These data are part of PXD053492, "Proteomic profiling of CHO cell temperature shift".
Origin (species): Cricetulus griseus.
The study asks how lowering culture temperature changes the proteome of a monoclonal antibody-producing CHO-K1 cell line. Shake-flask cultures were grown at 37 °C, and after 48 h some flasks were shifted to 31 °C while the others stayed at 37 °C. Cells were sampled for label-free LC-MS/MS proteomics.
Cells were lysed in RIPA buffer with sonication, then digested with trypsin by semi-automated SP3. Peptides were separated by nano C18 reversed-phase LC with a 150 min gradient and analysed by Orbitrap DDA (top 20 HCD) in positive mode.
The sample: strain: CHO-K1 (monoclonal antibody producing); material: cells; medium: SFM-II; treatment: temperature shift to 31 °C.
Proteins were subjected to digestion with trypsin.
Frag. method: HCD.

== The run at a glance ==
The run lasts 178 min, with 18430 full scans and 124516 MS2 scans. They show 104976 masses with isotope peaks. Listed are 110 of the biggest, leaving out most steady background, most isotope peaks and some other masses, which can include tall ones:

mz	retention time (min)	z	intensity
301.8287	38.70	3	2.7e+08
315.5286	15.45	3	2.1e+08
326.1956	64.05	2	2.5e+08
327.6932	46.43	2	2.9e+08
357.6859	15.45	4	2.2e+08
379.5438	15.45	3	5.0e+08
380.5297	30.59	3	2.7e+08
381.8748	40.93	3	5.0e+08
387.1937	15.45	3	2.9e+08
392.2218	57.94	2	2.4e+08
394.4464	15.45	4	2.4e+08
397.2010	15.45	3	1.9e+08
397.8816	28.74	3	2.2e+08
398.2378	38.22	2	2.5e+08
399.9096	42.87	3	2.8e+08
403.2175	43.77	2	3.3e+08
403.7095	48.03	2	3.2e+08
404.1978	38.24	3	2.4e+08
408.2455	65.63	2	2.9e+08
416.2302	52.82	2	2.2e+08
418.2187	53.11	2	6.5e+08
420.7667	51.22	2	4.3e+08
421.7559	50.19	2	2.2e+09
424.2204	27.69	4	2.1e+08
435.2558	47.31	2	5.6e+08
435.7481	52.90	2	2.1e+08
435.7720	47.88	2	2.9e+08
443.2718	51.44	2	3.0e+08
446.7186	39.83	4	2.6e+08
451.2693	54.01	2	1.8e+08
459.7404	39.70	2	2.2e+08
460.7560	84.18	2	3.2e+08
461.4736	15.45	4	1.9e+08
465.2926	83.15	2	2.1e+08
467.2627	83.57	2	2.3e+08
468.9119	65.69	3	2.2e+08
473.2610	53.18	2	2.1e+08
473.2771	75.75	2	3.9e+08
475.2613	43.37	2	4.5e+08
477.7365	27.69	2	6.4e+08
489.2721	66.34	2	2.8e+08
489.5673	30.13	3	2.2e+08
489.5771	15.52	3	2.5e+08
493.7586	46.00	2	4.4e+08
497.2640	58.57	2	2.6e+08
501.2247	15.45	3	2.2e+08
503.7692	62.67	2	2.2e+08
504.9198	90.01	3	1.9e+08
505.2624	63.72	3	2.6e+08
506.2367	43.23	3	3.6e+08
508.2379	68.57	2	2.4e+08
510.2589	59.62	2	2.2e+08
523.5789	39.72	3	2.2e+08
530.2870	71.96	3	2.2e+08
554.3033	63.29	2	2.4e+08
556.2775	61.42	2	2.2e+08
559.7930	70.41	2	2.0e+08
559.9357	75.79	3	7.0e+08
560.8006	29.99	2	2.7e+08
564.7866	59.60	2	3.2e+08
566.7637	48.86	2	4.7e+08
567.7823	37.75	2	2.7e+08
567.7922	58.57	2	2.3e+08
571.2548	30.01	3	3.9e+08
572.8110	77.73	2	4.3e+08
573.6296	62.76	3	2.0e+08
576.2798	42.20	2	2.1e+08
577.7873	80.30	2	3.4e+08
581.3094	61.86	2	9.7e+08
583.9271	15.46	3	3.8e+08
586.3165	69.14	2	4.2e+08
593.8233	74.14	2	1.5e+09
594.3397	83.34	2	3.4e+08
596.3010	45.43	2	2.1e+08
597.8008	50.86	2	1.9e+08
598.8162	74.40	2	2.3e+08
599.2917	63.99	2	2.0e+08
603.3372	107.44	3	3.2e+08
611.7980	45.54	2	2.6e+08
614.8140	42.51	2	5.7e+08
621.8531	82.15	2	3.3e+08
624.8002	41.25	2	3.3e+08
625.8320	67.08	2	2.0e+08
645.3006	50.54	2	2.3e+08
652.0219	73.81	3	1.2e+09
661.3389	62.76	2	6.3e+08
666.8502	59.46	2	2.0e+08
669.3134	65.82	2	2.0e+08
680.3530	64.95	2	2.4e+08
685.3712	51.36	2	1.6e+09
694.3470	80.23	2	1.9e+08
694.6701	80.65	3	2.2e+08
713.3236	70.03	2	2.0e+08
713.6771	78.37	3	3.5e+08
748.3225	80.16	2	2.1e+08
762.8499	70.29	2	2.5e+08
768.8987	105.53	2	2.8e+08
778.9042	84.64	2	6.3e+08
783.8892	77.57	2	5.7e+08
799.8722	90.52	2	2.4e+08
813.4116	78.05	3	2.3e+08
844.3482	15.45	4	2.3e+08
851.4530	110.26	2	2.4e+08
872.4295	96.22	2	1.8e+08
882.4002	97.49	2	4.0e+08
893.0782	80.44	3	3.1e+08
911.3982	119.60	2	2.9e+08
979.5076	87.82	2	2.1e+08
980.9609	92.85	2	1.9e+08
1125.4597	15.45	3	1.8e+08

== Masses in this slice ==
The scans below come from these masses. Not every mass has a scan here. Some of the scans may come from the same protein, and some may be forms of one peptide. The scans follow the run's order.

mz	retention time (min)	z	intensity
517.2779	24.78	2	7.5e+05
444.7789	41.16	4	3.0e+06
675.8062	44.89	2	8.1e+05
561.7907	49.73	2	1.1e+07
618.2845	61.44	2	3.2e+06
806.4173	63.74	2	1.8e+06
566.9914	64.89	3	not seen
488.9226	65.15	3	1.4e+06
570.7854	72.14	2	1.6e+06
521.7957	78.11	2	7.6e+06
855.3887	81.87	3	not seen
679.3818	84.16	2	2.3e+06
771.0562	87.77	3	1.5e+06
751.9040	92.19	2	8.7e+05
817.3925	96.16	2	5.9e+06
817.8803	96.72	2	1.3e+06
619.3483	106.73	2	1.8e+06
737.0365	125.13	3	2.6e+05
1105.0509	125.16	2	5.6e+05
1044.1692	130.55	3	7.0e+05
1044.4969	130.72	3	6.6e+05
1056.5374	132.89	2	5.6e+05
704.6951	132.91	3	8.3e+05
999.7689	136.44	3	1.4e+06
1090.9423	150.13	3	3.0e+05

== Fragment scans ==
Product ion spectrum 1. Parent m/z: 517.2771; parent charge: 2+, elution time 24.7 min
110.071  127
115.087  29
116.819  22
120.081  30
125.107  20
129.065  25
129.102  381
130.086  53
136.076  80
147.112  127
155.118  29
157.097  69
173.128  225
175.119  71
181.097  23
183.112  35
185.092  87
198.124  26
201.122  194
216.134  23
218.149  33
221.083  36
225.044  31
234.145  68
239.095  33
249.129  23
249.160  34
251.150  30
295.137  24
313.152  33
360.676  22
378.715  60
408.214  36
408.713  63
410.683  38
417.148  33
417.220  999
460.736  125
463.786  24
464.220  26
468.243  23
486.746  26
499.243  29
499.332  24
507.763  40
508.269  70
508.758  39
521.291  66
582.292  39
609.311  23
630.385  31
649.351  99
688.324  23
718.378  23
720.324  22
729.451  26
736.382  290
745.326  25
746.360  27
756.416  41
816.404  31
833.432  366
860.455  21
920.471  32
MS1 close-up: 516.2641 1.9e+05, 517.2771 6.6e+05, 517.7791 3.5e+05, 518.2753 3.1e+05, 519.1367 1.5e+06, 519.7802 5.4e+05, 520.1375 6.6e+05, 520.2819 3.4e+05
Identified fragments:
ion	m/z
y1+ +K	147.112
y2+ +S	234.145
y5+ +STV	521.291
y6+ +Q	649.351
y7+ +S	736.382
y8+ +P	833.432
y8++	417.220
y9+ +S	920.471
y9++	460.736
b2+ +LS	201.122
y1-H2O+	129.102
y1-NH3+	130.086
y2-H2O+	216.134
y8-NH3+	816.404
y8-H2O++	408.214
b2-H2O+	183.112
b6-H2O+	582.292
a2+	173.128
p-H2O++	508.269
int. SP-CO	157.097
int. SP	185.092
int. PSQ-H2O	295.137
int. PSQ	313.152
Ranked matches:
- LSPSQSTVSK (0.99)

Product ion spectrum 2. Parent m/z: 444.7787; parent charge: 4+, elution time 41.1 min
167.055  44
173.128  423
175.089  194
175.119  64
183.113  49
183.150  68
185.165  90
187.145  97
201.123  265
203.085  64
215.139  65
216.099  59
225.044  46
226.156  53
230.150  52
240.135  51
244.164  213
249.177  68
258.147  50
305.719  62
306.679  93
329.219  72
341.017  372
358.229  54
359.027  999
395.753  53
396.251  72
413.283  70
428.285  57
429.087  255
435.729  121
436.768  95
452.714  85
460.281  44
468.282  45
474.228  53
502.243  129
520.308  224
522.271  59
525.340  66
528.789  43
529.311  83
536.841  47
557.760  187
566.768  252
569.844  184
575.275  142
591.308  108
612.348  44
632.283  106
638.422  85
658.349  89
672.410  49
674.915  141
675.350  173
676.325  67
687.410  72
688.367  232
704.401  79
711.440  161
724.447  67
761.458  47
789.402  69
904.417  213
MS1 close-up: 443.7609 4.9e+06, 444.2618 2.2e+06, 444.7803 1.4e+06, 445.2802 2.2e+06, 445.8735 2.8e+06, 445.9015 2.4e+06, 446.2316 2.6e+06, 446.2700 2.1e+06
Identified fragments:
ion	m/z
y2+ +PK	244.164
y6+	711.440
y9++ +AEK	520.308
y10++ +V	569.844
y12++ +PL	674.915
y13++ +V	724.447
b2+ +VT	201.123
b3+ +K	329.219
b4+ +V	428.285
b5+ +P	525.340
b6+ +L	638.422
y2-H2O+	226.156
b2-H2O+	183.113
b8-NH3++	396.251
b9-H2O++	460.281
a2+	173.128
int. EKPL	468.282
Ranked matches:
- VTKVPLVAEKPLKEPK (0.99)

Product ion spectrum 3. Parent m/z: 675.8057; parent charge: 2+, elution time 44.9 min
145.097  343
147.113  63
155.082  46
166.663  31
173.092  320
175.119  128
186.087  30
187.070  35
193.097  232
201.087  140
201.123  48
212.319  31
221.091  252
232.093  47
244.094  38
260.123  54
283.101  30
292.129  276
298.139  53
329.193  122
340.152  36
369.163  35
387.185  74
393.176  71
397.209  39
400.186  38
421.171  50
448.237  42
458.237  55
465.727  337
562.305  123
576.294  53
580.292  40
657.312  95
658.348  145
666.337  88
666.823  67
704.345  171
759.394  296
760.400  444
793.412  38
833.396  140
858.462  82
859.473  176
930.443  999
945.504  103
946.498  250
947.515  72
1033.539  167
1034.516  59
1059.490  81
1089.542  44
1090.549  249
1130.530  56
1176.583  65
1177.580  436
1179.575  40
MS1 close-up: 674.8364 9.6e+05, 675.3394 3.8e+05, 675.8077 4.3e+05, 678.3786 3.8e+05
Identified fragments:
ion	m/z
y1+ +R	175.119
y5+	576.294
y7+ +GA	704.345
y8+ +E	833.396
y9+ +P	930.443
y9++	465.727
y10+ +E	1059.490
y11+ +A	1130.530
b2+ +GY	221.091
b3+ +A	292.129
b4+ +E	421.171
a2+	193.097
a4+	393.176
int. AEP	298.139
Ranked matches:
- GYAEPEGAC[Carbamidomethyl]AAVR (0.99)
Likely interfering peptide: TASGSSVTSLEGPR (2+), giving b2+ 173.092, b3+ 260.123, y3+ 329.193, y4+ 458.237, y6+ 658.348, y7+ 759.394, y8+ 858.462, y9+ 945.504, y12+ 1176.583

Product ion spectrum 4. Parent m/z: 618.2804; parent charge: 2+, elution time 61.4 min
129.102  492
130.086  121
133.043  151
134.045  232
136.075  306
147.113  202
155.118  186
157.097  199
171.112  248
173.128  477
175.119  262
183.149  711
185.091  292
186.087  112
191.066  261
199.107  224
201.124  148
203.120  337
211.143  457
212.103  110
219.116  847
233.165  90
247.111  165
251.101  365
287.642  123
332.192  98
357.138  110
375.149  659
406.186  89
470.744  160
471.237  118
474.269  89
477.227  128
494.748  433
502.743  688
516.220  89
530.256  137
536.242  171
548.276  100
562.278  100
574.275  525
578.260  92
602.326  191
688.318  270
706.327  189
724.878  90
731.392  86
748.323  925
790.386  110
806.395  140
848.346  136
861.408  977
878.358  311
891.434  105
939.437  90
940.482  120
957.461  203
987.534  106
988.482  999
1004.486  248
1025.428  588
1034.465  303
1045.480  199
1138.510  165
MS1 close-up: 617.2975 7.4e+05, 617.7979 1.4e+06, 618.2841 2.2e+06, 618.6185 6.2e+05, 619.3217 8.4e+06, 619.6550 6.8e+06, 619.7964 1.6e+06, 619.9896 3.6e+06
Identified fragments:
ion	m/z
y1+ +K	147.113
y3+ +NA	332.192
y5+ +MD	578.260
y6+ +Q	706.327
y8+ +GD	878.358
y9+ +F	1025.428
y10+ +L	1138.510
b2+ +PL	211.143
b5+ +FGD	530.256
y1-H2O+	129.102
y1-NH3+	130.086
y2-NH3+	201.124
y6-H2O+	688.318
a2+	183.149
Ranked matches:
- PLFGDQMDNAK (0.90)

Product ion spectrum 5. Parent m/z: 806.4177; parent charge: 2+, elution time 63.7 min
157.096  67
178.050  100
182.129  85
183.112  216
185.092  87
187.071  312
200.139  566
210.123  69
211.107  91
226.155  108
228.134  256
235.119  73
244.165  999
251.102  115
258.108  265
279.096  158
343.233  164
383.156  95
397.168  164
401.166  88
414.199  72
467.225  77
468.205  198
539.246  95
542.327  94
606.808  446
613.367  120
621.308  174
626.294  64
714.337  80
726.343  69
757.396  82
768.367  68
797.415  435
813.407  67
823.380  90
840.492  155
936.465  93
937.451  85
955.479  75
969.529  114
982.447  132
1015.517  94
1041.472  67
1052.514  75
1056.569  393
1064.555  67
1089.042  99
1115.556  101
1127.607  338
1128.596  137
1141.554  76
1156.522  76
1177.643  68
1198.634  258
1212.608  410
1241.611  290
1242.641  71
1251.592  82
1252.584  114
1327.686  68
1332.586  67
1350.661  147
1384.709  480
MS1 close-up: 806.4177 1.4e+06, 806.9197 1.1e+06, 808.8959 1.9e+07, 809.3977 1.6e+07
Identified fragments:
ion	m/z
y2+ +PK	244.165
y3+ +V	343.233
y5+ +QA	542.327
y6+ +A	613.367
y8+ +NL	840.492
y9+ +E	969.529
y10+ +S	1056.569
y11+ +A	1127.607
y12+ +A	1198.634
y13+ +E	1327.686
y14+ +G	1384.709
b2+ +QV	228.134
b4+ +GE	414.199
y2-H2O+	226.155
b2-H2O+	210.123
b2-NH3+	211.107
b4-NH3+	397.168
b5-H2O+	467.225
b5-NH3+	468.205
b6-NH3+	539.246
b10-NH3+	982.447
b11-H2O+	1052.514
b13-H2O+	1251.592
b13-NH3+	1252.584
b14-H2O+	1350.661
a2+	200.139
p-H2O++	797.415
int. VG	157.096
int. GE	187.071
int. GEA	258.108
Ranked matches:
- QVGEAASENLAQAVPK (0.99)

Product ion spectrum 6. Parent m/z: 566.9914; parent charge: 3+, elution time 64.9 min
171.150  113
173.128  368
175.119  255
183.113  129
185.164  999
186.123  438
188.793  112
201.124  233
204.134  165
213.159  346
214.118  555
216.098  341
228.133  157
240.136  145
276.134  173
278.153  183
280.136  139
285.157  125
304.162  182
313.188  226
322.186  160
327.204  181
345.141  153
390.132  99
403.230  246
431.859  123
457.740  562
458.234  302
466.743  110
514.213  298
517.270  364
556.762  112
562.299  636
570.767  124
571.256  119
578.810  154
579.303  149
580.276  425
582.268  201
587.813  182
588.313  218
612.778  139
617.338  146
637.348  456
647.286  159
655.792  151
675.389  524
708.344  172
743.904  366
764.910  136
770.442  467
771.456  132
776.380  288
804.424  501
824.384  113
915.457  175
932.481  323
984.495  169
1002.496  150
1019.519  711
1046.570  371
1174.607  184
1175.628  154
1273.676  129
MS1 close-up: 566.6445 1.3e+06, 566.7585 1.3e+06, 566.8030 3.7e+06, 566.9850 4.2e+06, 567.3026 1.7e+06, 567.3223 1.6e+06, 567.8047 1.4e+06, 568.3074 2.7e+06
Identified fragments:
ion	m/z
y2+ +GK	204.134
y8+	770.442
y10+ +FE	1046.570
y11+ +Q	1174.607
y11++	587.813
y12+ +V	1273.676
y12++	637.348
y14++ +NV	743.904
b2+ +IV	213.159
b3+ +N	327.204
y2-H2O+	186.123
y11-H2O++	578.810
y11-NH3++	579.303
a2+	185.164
int. GAV	228.133
int. GAVG	285.157
int. VNV	313.188
y11++ isotope	588.313
Ranked matches:
- IVNVVQFEPNKGAVGK (0.90)
Likely interfering peptide: ISQEIGNLMK (2+), giving b2+ 201.124, y2+ 278.153, y5+ 562.299, y6+ 675.389, y7+ 804.424, y8+ 932.481, y9+ 1019.519

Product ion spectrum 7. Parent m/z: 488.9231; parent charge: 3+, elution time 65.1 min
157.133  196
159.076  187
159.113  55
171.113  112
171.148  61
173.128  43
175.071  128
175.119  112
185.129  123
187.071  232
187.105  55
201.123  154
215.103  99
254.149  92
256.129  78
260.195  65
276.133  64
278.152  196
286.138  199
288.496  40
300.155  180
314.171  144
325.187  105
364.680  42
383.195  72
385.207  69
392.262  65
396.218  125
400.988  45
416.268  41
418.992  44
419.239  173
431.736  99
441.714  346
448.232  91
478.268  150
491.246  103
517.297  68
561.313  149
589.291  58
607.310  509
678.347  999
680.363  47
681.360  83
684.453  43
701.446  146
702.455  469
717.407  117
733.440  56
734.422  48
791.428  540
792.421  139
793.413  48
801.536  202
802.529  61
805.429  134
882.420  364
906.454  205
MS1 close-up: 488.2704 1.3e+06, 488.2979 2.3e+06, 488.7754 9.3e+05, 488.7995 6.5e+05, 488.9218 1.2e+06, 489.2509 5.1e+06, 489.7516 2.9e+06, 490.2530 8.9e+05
Identified fragments:
ion	m/z
y1+ +R	175.119
y3+ +PF	419.239
y6++ +HGD	364.680
y8+ +PG	882.420
y8++	441.714
y9++ +V	491.246
b2+ +VA	171.113
b3+ +D	286.138
b4+ +V	385.207
Ranked matches:
- VADVVVPGHGDPFR (0.99)

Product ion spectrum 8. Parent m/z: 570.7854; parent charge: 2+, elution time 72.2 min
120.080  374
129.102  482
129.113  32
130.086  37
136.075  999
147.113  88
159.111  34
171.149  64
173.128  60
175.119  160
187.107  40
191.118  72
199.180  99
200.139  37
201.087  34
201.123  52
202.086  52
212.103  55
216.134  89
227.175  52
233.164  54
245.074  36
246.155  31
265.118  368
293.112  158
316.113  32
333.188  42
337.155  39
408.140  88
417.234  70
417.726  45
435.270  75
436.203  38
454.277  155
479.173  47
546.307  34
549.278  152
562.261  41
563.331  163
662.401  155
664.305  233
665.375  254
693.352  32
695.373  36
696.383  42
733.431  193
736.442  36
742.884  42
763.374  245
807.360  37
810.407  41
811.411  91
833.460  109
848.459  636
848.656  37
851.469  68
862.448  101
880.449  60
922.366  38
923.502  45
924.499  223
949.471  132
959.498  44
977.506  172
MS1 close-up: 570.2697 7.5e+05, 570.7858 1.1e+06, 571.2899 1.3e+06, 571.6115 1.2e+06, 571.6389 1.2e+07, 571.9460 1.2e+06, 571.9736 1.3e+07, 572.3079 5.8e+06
Identified fragments:
ion	m/z
y1+ +R	175.119
y3+ +FI	435.270
y4+ +Q	563.331
y5+ +V	662.401
y6+ +A	733.431
y7+ +D	848.459
y8+ +E	977.506
b2+ +YE	293.112
b3+ +D	408.140
b4+ +A	479.173
y4-NH3+	546.307
y8-H2O+	959.498
a2+	265.118
int. ED	245.074
int. EDA	316.113
imm. F	120.080
imm. R	129.113
imm. Y	136.075
Ranked matches:
- YEDAVQFIR (0.99)

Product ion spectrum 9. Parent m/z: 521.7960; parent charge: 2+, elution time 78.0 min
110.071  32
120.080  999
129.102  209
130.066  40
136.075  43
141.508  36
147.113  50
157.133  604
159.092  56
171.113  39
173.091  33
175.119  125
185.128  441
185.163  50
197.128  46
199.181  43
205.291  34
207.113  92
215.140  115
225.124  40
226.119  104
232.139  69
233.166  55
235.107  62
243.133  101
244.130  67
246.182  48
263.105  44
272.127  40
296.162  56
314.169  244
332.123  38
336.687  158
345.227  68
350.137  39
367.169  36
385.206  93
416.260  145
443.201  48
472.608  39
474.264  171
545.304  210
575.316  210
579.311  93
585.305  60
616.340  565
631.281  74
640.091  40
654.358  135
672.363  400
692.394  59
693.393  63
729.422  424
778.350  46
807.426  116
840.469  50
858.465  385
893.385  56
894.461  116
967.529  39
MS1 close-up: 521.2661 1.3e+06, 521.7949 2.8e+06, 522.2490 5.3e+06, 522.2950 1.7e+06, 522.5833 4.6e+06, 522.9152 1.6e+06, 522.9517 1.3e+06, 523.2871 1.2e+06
Identified fragments:
ion	m/z
y1+ +R	175.119
y2+ +G	232.139
y3+ +L	345.227
y4+ +A	416.260
y5+ +E	545.304
y6+ +A	616.340
y7+ +I	729.422
y8+ +E	858.465
b2+ +AL	185.128
b3+ +E	314.169
b3-H2O+	296.162
a2+	157.133
int. LG	171.113
int. LE-CO	215.140
int. LE-H2O	225.124
int. LE	243.133
int. IAEA	385.206
Ranked matches:
- ALEIAEALGR (0.99)
Likely interfering peptide: DKWSNFDPTGLER (3+), giving b2+ 244.130, y4+ 474.264, y5+ 575.316, b5+ 631.281, y6+ 672.363, b6+ 778.350

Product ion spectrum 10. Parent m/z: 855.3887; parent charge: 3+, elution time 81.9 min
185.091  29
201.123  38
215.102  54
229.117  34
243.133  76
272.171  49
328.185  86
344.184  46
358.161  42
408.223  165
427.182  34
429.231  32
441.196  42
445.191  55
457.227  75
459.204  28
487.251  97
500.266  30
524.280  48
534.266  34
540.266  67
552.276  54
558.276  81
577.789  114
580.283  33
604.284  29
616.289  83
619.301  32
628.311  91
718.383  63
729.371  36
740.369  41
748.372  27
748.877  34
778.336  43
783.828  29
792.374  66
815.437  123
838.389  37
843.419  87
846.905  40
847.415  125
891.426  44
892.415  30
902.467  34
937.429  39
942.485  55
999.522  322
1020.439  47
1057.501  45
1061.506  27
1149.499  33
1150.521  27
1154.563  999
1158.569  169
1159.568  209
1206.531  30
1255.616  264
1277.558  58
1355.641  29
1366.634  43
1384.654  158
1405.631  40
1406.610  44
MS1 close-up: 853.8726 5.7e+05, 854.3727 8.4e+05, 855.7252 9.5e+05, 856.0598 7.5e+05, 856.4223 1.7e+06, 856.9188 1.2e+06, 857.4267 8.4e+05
Identified fragments:
ion	m/z
y2+ +PR	272.171
y6+	718.383
y7+ +P	815.437
y7++	408.223
y8+ +S	902.467
y9+ +P	999.522
y9++	500.266
y10+ +C[Carbamidomethyl]	1159.568
y10++	580.283
b6+	778.336
b7+ +L	891.426
b9+ +EE	1149.499
b10+ +G	1206.531
b11+ +A	1277.558
b12+ +Q	1405.631
Ranked matches:
- GIFC[Carbamidomethyl]HYLEEGAQC[Carbamidomethyl]PSPPSYVPR (0.85)

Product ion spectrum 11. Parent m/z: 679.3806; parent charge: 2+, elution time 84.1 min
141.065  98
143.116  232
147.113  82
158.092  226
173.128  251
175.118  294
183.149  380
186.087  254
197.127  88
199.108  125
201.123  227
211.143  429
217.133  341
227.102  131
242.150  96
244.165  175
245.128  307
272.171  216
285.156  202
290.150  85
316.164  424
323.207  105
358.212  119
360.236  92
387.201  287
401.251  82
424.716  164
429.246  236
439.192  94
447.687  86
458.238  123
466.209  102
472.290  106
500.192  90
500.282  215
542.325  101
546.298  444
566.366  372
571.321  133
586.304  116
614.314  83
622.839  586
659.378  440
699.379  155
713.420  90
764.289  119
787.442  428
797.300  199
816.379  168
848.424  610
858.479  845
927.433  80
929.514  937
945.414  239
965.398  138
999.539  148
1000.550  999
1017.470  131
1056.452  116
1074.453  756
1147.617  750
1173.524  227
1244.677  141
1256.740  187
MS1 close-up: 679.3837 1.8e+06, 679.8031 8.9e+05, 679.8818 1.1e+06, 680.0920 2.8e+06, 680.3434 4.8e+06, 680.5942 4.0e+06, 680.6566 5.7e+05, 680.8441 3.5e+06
Identified fragments:
ion	m/z
y1+ +R	175.118
y5+	546.298
y6+ +I	659.378
y7+ +Q	787.442
y8+ +A	858.479
y9+ +A	929.514
y10+ +A	1000.550
y11+ +F	1147.617
y12+ +P	1244.677
y12++	622.839
b2+ +LP	211.143
b3+ +F	358.212
b4+ +A	429.246
b5+ +A	500.282
b6+ +A	571.321
b7+ +Q	699.379
y1-NH3+	158.092
a2+	183.149
a4+	401.251
a5+	472.290
int. SI-CO	173.128
int. SI	201.123
int. PF-CO	217.133
int. QI	242.150
int. PF	245.128
int. IGN	285.156
int. FAA	290.150
int. PFA	316.164
int. PFAA	387.201
int. PFAAA	458.238
Ranked matches:
- LPFAAAQIGNSIR (0.99)

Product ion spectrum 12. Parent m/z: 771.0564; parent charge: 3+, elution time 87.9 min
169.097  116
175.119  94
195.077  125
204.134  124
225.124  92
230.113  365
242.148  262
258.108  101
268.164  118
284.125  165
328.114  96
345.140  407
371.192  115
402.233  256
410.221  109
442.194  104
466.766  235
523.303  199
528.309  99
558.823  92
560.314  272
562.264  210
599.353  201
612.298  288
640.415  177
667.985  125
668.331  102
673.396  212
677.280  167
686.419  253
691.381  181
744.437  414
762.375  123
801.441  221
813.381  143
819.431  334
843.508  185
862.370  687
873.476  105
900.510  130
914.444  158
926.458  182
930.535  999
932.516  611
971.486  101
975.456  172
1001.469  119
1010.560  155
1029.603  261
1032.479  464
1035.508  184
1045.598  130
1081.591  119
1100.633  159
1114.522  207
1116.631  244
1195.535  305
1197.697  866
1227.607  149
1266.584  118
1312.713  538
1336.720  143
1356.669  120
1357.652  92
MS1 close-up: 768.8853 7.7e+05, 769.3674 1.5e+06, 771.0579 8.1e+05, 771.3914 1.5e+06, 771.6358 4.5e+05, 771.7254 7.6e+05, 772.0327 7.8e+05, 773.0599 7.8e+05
Identified fragments:
ion	m/z
y2+ +GK	204.134
y4+ +PT	402.233
y5+ +C[Carbamidomethyl]	562.264
y8+ +GQD	862.370
y9+ +I	975.456
y10+ +G	1032.479
y11+ +Y	1195.535
y12+ +A	1266.584
b8+	819.431
b8++	410.221
b9+ +L	932.516
b9++	466.766
b10+ +L	1045.598
b10++	523.303
b11+ +A	1116.631
b11++	558.823
b13+ +YG	1336.720
int. SAA	230.113
Ranked matches:
- LIHEPSAALLAYGIGQDC[Carbamidomethyl]PTGK (0.99)

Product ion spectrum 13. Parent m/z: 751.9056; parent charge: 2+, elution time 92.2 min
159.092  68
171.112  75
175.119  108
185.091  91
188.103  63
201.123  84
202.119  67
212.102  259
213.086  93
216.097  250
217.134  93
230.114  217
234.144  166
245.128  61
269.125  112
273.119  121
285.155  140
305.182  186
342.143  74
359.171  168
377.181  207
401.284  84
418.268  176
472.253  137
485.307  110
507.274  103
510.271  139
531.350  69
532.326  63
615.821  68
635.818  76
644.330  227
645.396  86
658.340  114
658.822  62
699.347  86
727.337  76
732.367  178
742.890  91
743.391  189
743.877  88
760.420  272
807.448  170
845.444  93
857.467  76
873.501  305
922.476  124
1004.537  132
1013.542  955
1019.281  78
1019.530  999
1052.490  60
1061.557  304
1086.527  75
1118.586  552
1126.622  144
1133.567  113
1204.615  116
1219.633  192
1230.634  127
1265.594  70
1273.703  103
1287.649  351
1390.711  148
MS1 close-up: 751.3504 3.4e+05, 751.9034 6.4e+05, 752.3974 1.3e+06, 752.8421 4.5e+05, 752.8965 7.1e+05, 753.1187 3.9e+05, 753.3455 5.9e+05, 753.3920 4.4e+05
Identified fragments:
ion	m/z
y4+	485.307
y6+ +SC[Carbamidomethyl]	732.367
y7+ +L	845.444
y9+ +PA	1013.542
y9++	507.274
y10+ +L	1126.622
y11+ +F	1273.703
b2+ +QT	230.114
b3+ +F	377.181
b2-H2O+	212.102
b2-NH3+	213.086
b3-H2O+	359.171
b4-H2O+	472.253
a2+	202.119
p-H2O++	742.890
p-NH3++	743.391
Ranked matches:
- QTFLPALSC[Carbamidomethyl]PLQK (0.99)

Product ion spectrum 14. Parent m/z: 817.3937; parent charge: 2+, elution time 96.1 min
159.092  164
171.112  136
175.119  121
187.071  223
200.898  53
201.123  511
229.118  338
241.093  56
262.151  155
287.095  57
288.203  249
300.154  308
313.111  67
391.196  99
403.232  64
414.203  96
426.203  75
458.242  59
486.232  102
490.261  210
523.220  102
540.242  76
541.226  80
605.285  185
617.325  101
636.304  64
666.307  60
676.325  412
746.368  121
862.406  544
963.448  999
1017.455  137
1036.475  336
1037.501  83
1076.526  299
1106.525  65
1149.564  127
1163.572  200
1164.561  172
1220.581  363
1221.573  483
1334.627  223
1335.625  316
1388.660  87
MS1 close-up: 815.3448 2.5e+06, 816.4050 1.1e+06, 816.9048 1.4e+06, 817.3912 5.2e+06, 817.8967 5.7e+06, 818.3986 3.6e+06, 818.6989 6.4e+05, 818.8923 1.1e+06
Identified fragments:
ion	m/z
y1+ +R	175.119
y2+ +S	262.151
y3+ +E	391.196
y4+ +V	490.261
y5+ +D	605.285
y6+ +A	676.325
y7+ +W	862.406
y8+ +T	963.448
y9+ +I	1076.526
y10+ +S	1163.572
y11+ +G	1220.581
y12+ +N	1334.627
b2+ +DL	229.118
b3+ +A	300.154
b4+ +N	414.203
y13-NH3+	1388.660
b6-H2O+	540.242
b6-NH3+	541.226
a2+	201.123
int. AD	187.071
imm. W	159.092
y11+ isotope	1221.573
y12+ isotope	1335.625
Ranked matches:
- DLANGSITWADVESR (0.99)

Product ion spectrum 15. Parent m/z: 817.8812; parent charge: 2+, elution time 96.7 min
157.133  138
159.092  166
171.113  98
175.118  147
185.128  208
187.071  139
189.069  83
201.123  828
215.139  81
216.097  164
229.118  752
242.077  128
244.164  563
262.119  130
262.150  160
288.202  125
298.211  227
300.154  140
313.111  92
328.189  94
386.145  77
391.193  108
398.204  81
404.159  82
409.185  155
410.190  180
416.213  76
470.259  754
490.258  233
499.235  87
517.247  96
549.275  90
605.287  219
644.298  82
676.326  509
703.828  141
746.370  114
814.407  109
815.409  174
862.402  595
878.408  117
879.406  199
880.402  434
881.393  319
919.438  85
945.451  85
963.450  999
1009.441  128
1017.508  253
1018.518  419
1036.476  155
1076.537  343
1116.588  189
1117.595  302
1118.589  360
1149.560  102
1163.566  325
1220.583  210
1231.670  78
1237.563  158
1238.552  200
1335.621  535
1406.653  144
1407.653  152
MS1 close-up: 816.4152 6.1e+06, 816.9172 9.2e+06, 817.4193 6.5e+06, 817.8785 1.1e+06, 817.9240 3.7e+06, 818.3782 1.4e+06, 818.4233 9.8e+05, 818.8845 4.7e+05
Compared with scan 14, the neutral mass is about 0.98 Da heavier. Recurring here: scan 14's y4+, y5+, y6+, y7+, y8+, y9+, y10+ and y11+. Shifted by that mass: scan 14's y12+ to 1335.621.
Identified fragments:
ion	m/z
y1+ +R	175.118
y2+ +S	262.150
y3+ +E	391.193
y4+ +V	490.258
y5+ +D	605.287
y6+ +A	676.326
y7+ +W	862.402
y8+ +T	963.450
y9+ +I	1076.537
y10+ +S	1163.566
y11+ +G	1220.583
y12+ +N[Deamidated]	1335.621
y13+ +A	1406.653
y13++	703.828
b2+ +DL	229.118
b3+ +A	300.154
a2+	201.123
int. LA-CO	157.133
int. LA	185.128
int. AN[Deamidated]	187.071
int. IT	215.139
imm. W	159.092
y13+ isotope	1407.653
Ranked matches:
- DLAN[Deamidated]GSITWADVESR (0.99)

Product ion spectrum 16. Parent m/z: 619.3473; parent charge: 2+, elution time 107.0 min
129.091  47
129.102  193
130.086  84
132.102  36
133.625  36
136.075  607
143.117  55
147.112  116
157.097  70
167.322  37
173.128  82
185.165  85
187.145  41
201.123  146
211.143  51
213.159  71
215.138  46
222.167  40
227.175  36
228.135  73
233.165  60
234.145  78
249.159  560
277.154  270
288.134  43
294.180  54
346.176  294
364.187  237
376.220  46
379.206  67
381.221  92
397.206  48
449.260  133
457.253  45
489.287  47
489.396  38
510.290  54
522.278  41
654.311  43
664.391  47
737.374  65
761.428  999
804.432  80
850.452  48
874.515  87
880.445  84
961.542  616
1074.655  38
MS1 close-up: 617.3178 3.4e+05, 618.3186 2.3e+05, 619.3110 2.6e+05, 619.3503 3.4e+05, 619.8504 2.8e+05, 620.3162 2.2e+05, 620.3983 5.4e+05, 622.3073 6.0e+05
Identified fragments:
ion	m/z
y3+ +FGR	379.206
y6+ +SVV	664.391
y7+ +P	761.428
y7++	381.221
y8+ +L	874.515
y9+ +S	961.542
b2+ +YL	277.154
b3+ +S	364.187
b3-H2O+	346.176
a2+	249.159
int. LS-CO	173.128
int. LS	201.123
int. LP	211.143
imm. Y	136.075
Ranked matches:
- YLSLPSVVFGR (0.99)

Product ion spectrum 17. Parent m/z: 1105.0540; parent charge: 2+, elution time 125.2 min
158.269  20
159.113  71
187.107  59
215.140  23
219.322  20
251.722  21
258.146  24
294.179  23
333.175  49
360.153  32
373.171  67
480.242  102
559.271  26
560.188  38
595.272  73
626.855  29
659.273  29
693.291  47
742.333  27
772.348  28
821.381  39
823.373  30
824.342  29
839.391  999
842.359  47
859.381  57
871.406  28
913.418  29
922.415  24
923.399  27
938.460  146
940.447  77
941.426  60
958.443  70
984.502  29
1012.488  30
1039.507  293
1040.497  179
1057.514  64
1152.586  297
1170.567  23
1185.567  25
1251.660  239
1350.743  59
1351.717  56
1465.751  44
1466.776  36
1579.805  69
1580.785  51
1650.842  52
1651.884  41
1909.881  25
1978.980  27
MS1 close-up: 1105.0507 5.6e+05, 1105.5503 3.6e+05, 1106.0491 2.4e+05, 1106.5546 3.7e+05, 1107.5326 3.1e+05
Identified fragments:
ion	m/z
y3+ +GEK	333.175
y4+ +F	480.242
y5+ +D	595.272
y6+ +F	742.333
y7+ +P	839.391
y8+ +V	938.460
y9+ +T	1039.507
y10+ +I	1152.586
y11+ +V	1251.660
y12+ +V	1350.743
y13+ +D	1465.751
y14+ +N	1579.805
y15+ +A	1650.842
y18+ +GSD	1909.881
b2+ +SV	187.107
b6+	559.271
b9+ +AND	859.381
b10+ +V	958.443
b11+ +V	1057.514
y2-H2O+	258.146
y7-H2O+	821.381
b9-NH3+	842.359
b10-H2O+	940.447
b10-NH3+	941.426
b11-NH3+	1040.497
a2+	159.113
int. IT	215.140
int. PFD	360.153
int. LGSD	373.171
int. PFDFGE	693.291
Ranked matches:
- SVLGSDANDVVITVPFDFGEK (0.99)

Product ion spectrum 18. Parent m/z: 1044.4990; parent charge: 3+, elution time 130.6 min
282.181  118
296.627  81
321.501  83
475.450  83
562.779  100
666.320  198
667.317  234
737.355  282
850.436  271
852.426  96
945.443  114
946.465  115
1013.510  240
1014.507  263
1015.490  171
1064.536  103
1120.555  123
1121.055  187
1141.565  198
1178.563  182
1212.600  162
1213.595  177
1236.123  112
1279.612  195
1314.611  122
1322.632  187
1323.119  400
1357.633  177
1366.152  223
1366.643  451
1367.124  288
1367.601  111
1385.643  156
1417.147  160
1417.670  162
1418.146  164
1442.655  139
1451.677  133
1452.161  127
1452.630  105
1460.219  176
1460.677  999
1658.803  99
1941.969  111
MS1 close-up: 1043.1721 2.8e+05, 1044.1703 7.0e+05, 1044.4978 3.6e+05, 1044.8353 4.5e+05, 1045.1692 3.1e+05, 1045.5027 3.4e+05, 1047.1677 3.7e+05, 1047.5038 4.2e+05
Identified fragments:
ion	m/z
y5+	666.320
y6+ +A	737.355
y7+ +L	850.436
y8+ +Y	1013.510
y9+ +Q	1141.565
y10+ +A	1212.600
y9-NH3++	562.779
b3-H2O+	282.181
y5+ isotope	667.317
y8+ isotope	1014.507
y10+ isotope	1213.595
Ranked matches:
- VLSTSSSDDIGGAHFTETLAQYLASEFQR as its M+1 isotope (0.30)

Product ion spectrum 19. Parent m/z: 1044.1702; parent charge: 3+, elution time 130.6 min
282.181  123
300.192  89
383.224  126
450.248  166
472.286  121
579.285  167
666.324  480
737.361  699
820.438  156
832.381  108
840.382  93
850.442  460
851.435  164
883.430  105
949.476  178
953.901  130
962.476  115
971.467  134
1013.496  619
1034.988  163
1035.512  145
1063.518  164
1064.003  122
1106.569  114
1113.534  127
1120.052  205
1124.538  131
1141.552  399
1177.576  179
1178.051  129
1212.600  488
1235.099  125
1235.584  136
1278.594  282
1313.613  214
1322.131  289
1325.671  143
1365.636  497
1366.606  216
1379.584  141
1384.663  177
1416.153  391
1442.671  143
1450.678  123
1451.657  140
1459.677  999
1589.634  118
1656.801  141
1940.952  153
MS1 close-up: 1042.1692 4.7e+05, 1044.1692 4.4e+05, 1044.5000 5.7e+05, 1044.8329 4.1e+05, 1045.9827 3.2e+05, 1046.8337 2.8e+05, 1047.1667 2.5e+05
Identified fragments:
ion	m/z
y3+ +FQR	450.248
y4+ +E	579.285
y5+ +S	666.324
y6+ +A	737.361
y7+ +L	850.442
y8+ +Y	1013.496
y9+ +Q	1141.552
y10+ +A	1212.600
y11+ +L	1325.671
y14+ +TET	1656.801
y16+ +HF	1940.952
y18++ +GA	1034.988
y19++ +G	1063.518
y20++ +I	1120.052
y21++ +D	1177.576
y22++ +D	1235.099
y23++ +S	1278.594
y24++ +S	1322.131
y25++ +S	1365.636
y26++ +T	1416.153
y27++ +S	1459.677
b3+ +VLS	300.192
y9-NH3+	1124.538
y16-NH3++	962.476
y24-NH3++	1313.613
y27-H2O++	1450.678
b3-H2O+	282.181
b4-H2O+	383.224
Ranked matches:
- VLSTSSSDDIGGAHFTETLAQYLASEFQR (0.99)

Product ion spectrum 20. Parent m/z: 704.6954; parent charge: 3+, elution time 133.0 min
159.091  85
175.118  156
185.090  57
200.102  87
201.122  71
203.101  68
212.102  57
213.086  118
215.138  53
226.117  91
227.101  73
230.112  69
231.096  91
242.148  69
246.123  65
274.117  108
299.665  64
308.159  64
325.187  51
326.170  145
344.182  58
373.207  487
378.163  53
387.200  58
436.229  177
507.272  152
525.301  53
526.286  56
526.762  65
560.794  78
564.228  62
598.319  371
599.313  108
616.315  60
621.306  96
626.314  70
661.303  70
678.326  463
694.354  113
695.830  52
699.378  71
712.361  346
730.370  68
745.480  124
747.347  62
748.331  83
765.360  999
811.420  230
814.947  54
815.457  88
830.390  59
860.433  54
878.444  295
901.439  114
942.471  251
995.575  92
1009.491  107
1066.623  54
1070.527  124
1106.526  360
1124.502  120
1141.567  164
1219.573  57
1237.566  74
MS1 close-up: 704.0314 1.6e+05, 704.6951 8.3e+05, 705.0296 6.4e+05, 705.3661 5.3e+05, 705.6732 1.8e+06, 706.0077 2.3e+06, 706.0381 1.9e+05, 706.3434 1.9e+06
Identified fragments:
ion	m/z
y3+ +PEK	373.207
y5+ +PQ	598.319
y5++	299.665
y6+ +N	712.361
y7+ +V	811.420
y8+ +M	942.471
y9+ +Q	1070.527
y10+ +A	1141.567
b2+ +ET	231.096
b3+ +L	344.182
b6+ +LSW	730.370
y6-H2O+	694.354
y9-H2O++	526.762
y11-H2O++	626.314
b2-H2O+	213.086
b3-H2O+	326.170
b5-H2O+	526.286
a2+	203.101
int. LSW	387.200
imm. W	159.091
Ranked matches:
- ETLLSWLQAQMVNPQPEK (0.99)
Likely interfering peptide: AGTLSITEFADMLSGNAGGFR (3+), giving y1+ 175.118, b3+ 230.112, y4+ 436.229, y6+ 621.306, y7+ 678.326, y8+ 765.360, y9+ 878.444, y10+ 1009.491, b12+ 1237.566

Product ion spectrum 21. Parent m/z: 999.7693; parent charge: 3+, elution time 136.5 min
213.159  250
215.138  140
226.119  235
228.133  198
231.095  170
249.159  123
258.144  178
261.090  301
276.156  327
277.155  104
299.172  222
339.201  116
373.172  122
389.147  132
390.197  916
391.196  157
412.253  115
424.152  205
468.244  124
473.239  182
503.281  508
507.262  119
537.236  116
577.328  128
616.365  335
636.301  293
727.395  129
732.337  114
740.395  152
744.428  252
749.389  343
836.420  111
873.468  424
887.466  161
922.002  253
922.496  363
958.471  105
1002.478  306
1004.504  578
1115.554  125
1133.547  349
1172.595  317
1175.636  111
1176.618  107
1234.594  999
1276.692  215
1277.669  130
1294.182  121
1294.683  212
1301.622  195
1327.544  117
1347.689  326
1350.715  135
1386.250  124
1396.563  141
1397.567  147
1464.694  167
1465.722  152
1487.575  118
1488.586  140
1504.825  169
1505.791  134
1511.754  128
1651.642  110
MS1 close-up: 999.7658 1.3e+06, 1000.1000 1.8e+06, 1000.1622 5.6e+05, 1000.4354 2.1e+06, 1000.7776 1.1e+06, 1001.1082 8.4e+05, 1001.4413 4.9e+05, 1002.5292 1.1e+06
Identified fragments:
ion	m/z
y2+ +EK	276.156
y3+ +N	390.197
y4+ +L	503.281
y5+ +L	616.365
y6+ +Q	744.428
y7+ +E	873.468
y8+ +M	1004.504
y9+ +E	1133.547
y10+ +T	1234.594
y11+ +I	1347.689
b2+ +LV	213.159
b4+ +ME	473.239
b5+ +Y	636.301
b6+ +L	749.389
b7+ +S	836.420
b11+	1327.544
b12+ +C[Carbamidomethyl]	1487.575
y2-H2O+	258.144
y3-NH3+	373.172
y6-NH3+	727.395
int. LN	228.133
int. TE	231.095
int. YL-CO	249.159
int. ME	261.090
int. YL	277.155
int. MEQ	389.147
int. MEY	424.152
int. MEYL	537.236
b12+ isotope	1488.586
Ranked matches:
- LVMEYLSSC[Carbamidomethyl]DEC[Carbamidomethyl]YITEMEQLLNEK (0.90)
Likely interfering peptide: TLSSSTQASIEIDSLYEGIDFYTSITR (3+), giving b2+ 215.138, y5+ 577.328, y6+ 740.395, y7+ 887.466, y10+ 1172.595, y12+ 1464.694

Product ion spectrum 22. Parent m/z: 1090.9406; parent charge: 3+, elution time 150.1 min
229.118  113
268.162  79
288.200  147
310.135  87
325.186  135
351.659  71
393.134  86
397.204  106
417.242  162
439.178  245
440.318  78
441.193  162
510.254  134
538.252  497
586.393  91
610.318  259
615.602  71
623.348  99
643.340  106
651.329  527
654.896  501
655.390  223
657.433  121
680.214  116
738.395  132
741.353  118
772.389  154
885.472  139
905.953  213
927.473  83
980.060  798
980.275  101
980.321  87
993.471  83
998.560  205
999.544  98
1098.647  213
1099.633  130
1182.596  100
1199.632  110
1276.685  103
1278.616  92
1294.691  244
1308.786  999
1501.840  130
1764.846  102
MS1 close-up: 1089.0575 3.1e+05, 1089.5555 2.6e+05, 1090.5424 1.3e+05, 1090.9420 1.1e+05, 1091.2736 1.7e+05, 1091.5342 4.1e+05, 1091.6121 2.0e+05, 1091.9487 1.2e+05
Identified fragments:
ion	m/z
y6+	586.393
y7+ +A	657.433
y12+	1098.647
y14+ +PI	1308.786
y14++	654.896
y20++	980.060
b2+ +DL	229.118
b6+	643.340
b7+ +E	772.389
b8+ +L	885.472
b9+ +L	998.560
b11+ +NS	1199.632
b11-NH3+	1182.596
b12-H2O+	1294.691
int. PPDEV	538.252
Ranked matches:
- DLFPAVELLNSIPPDEVIPIGAAIEAGILVGK (0.90)

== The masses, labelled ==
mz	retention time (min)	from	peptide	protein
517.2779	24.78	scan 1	LSPSQSTVSK	Ddx24
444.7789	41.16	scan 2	VTKVPLVAEKPLKEPK	Gars1
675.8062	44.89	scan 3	GYAEPEGAC[Carbamidomethyl]AAVR	Mblac1
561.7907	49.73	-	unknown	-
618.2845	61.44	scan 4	PLFGDQMDNAK	UDP-glucuronosyltransferase (G3IET7)
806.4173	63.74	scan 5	QVGEAASENLAQAVPK	Ddx24
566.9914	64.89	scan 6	IVNVVQFEPNKGAVGK	Gars1
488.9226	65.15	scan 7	VADVVVPGHGDPFR	Mblac1
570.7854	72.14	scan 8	YEDAVQFIR	Ptp4a2
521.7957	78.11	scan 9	ALEIAEALGR	UDP-glucuronosyltransferase (G3IET7)
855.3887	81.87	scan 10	GIFC[Carbamidomethyl]HYLEEGAQC[Carbamidomethyl]PSPPSYVPR	-
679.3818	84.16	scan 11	LPFAAAQIGNSIR	a variant or close relative of Gars1
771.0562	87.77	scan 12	LIHEPSAALLAYGIGQDC[Carbamidomethyl]PTGK	Hspa14
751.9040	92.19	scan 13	QTFLPALSC[Carbamidomethyl]PLQK	Xpot
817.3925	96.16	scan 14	DLANGSITWADVESR	Gars1
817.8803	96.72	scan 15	DLAN[Deamidated]GSITWADVESR	Gars1
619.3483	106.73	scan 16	YLSLPSVVFGR	UDP-glucuronosyltransferase (G3IET7)
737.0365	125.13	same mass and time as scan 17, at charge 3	SVLGSDANDVVITVPFDFGEK	Hspa14
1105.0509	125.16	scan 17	SVLGSDANDVVITVPFDFGEK	Hspa14
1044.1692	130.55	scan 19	VLSTSSSDDIGGAHFTETLAQYLASEFQR	Hspa14
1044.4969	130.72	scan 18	VLSTSSSDDIGGAHFTETLAQYLASEFQR as its M+1 isotope (only a guess)	Hspa14, if the peptide is right
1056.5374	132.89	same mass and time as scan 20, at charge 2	ETLLSWLQAQMVNPQPEK	Xpot
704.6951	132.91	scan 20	ETLLSWLQAQMVNPQPEK	Xpot
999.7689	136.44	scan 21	LVMEYLSSC[Carbamidomethyl]DEC[Carbamidomethyl]YITEMEQLLNEK	Gars1
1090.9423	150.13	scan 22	DLFPAVELLNSIPPDEVIPIGAAIEAGILVGK	Hspa14

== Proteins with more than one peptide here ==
- Scans 1 and 5: 2 peptides of ATP-dependent RNA helicase (Ddx24, A0A8C2LMX8). These scans cover residues 177-192 and 202-211 of its 889 residues.
- Scans 2, 6, 11, 14, 15 and 21: 5 peptides of Glycine--tRNA ligase (Gars1, A0A9J7JZ26) or of its close relatives.
- Scans 3 and 7: 2 peptides of Metallo-beta-lactamase domain-containing protein 1 (Mblac1, A0A3L7HNA9). These scans cover residues 31-43 and 230-243 of its 263 residues.
- Scans 4, 9 and 16: 3 peptides of UDP-glucuronosyltransferase (LOC100755423, G3IET7). These scans cover residues 165-175, 321-330 and 394-404 of its 535 residues.
- Scans 12, 17, 19 and 22: 4 peptides of Heat shock 70 kDa protein 14 (Hspa14, A0A8C2LPY7). These scans cover residues 130-150, 169-190, 217-245 and 350-381 of its 509 residues. Scan 18 may belong here too.
- Scans 13 and 20: 2 peptides of Exportin-T (Xpot, G3H9J8). These scans cover residues 81-98 and 685-697 of its 962 residues.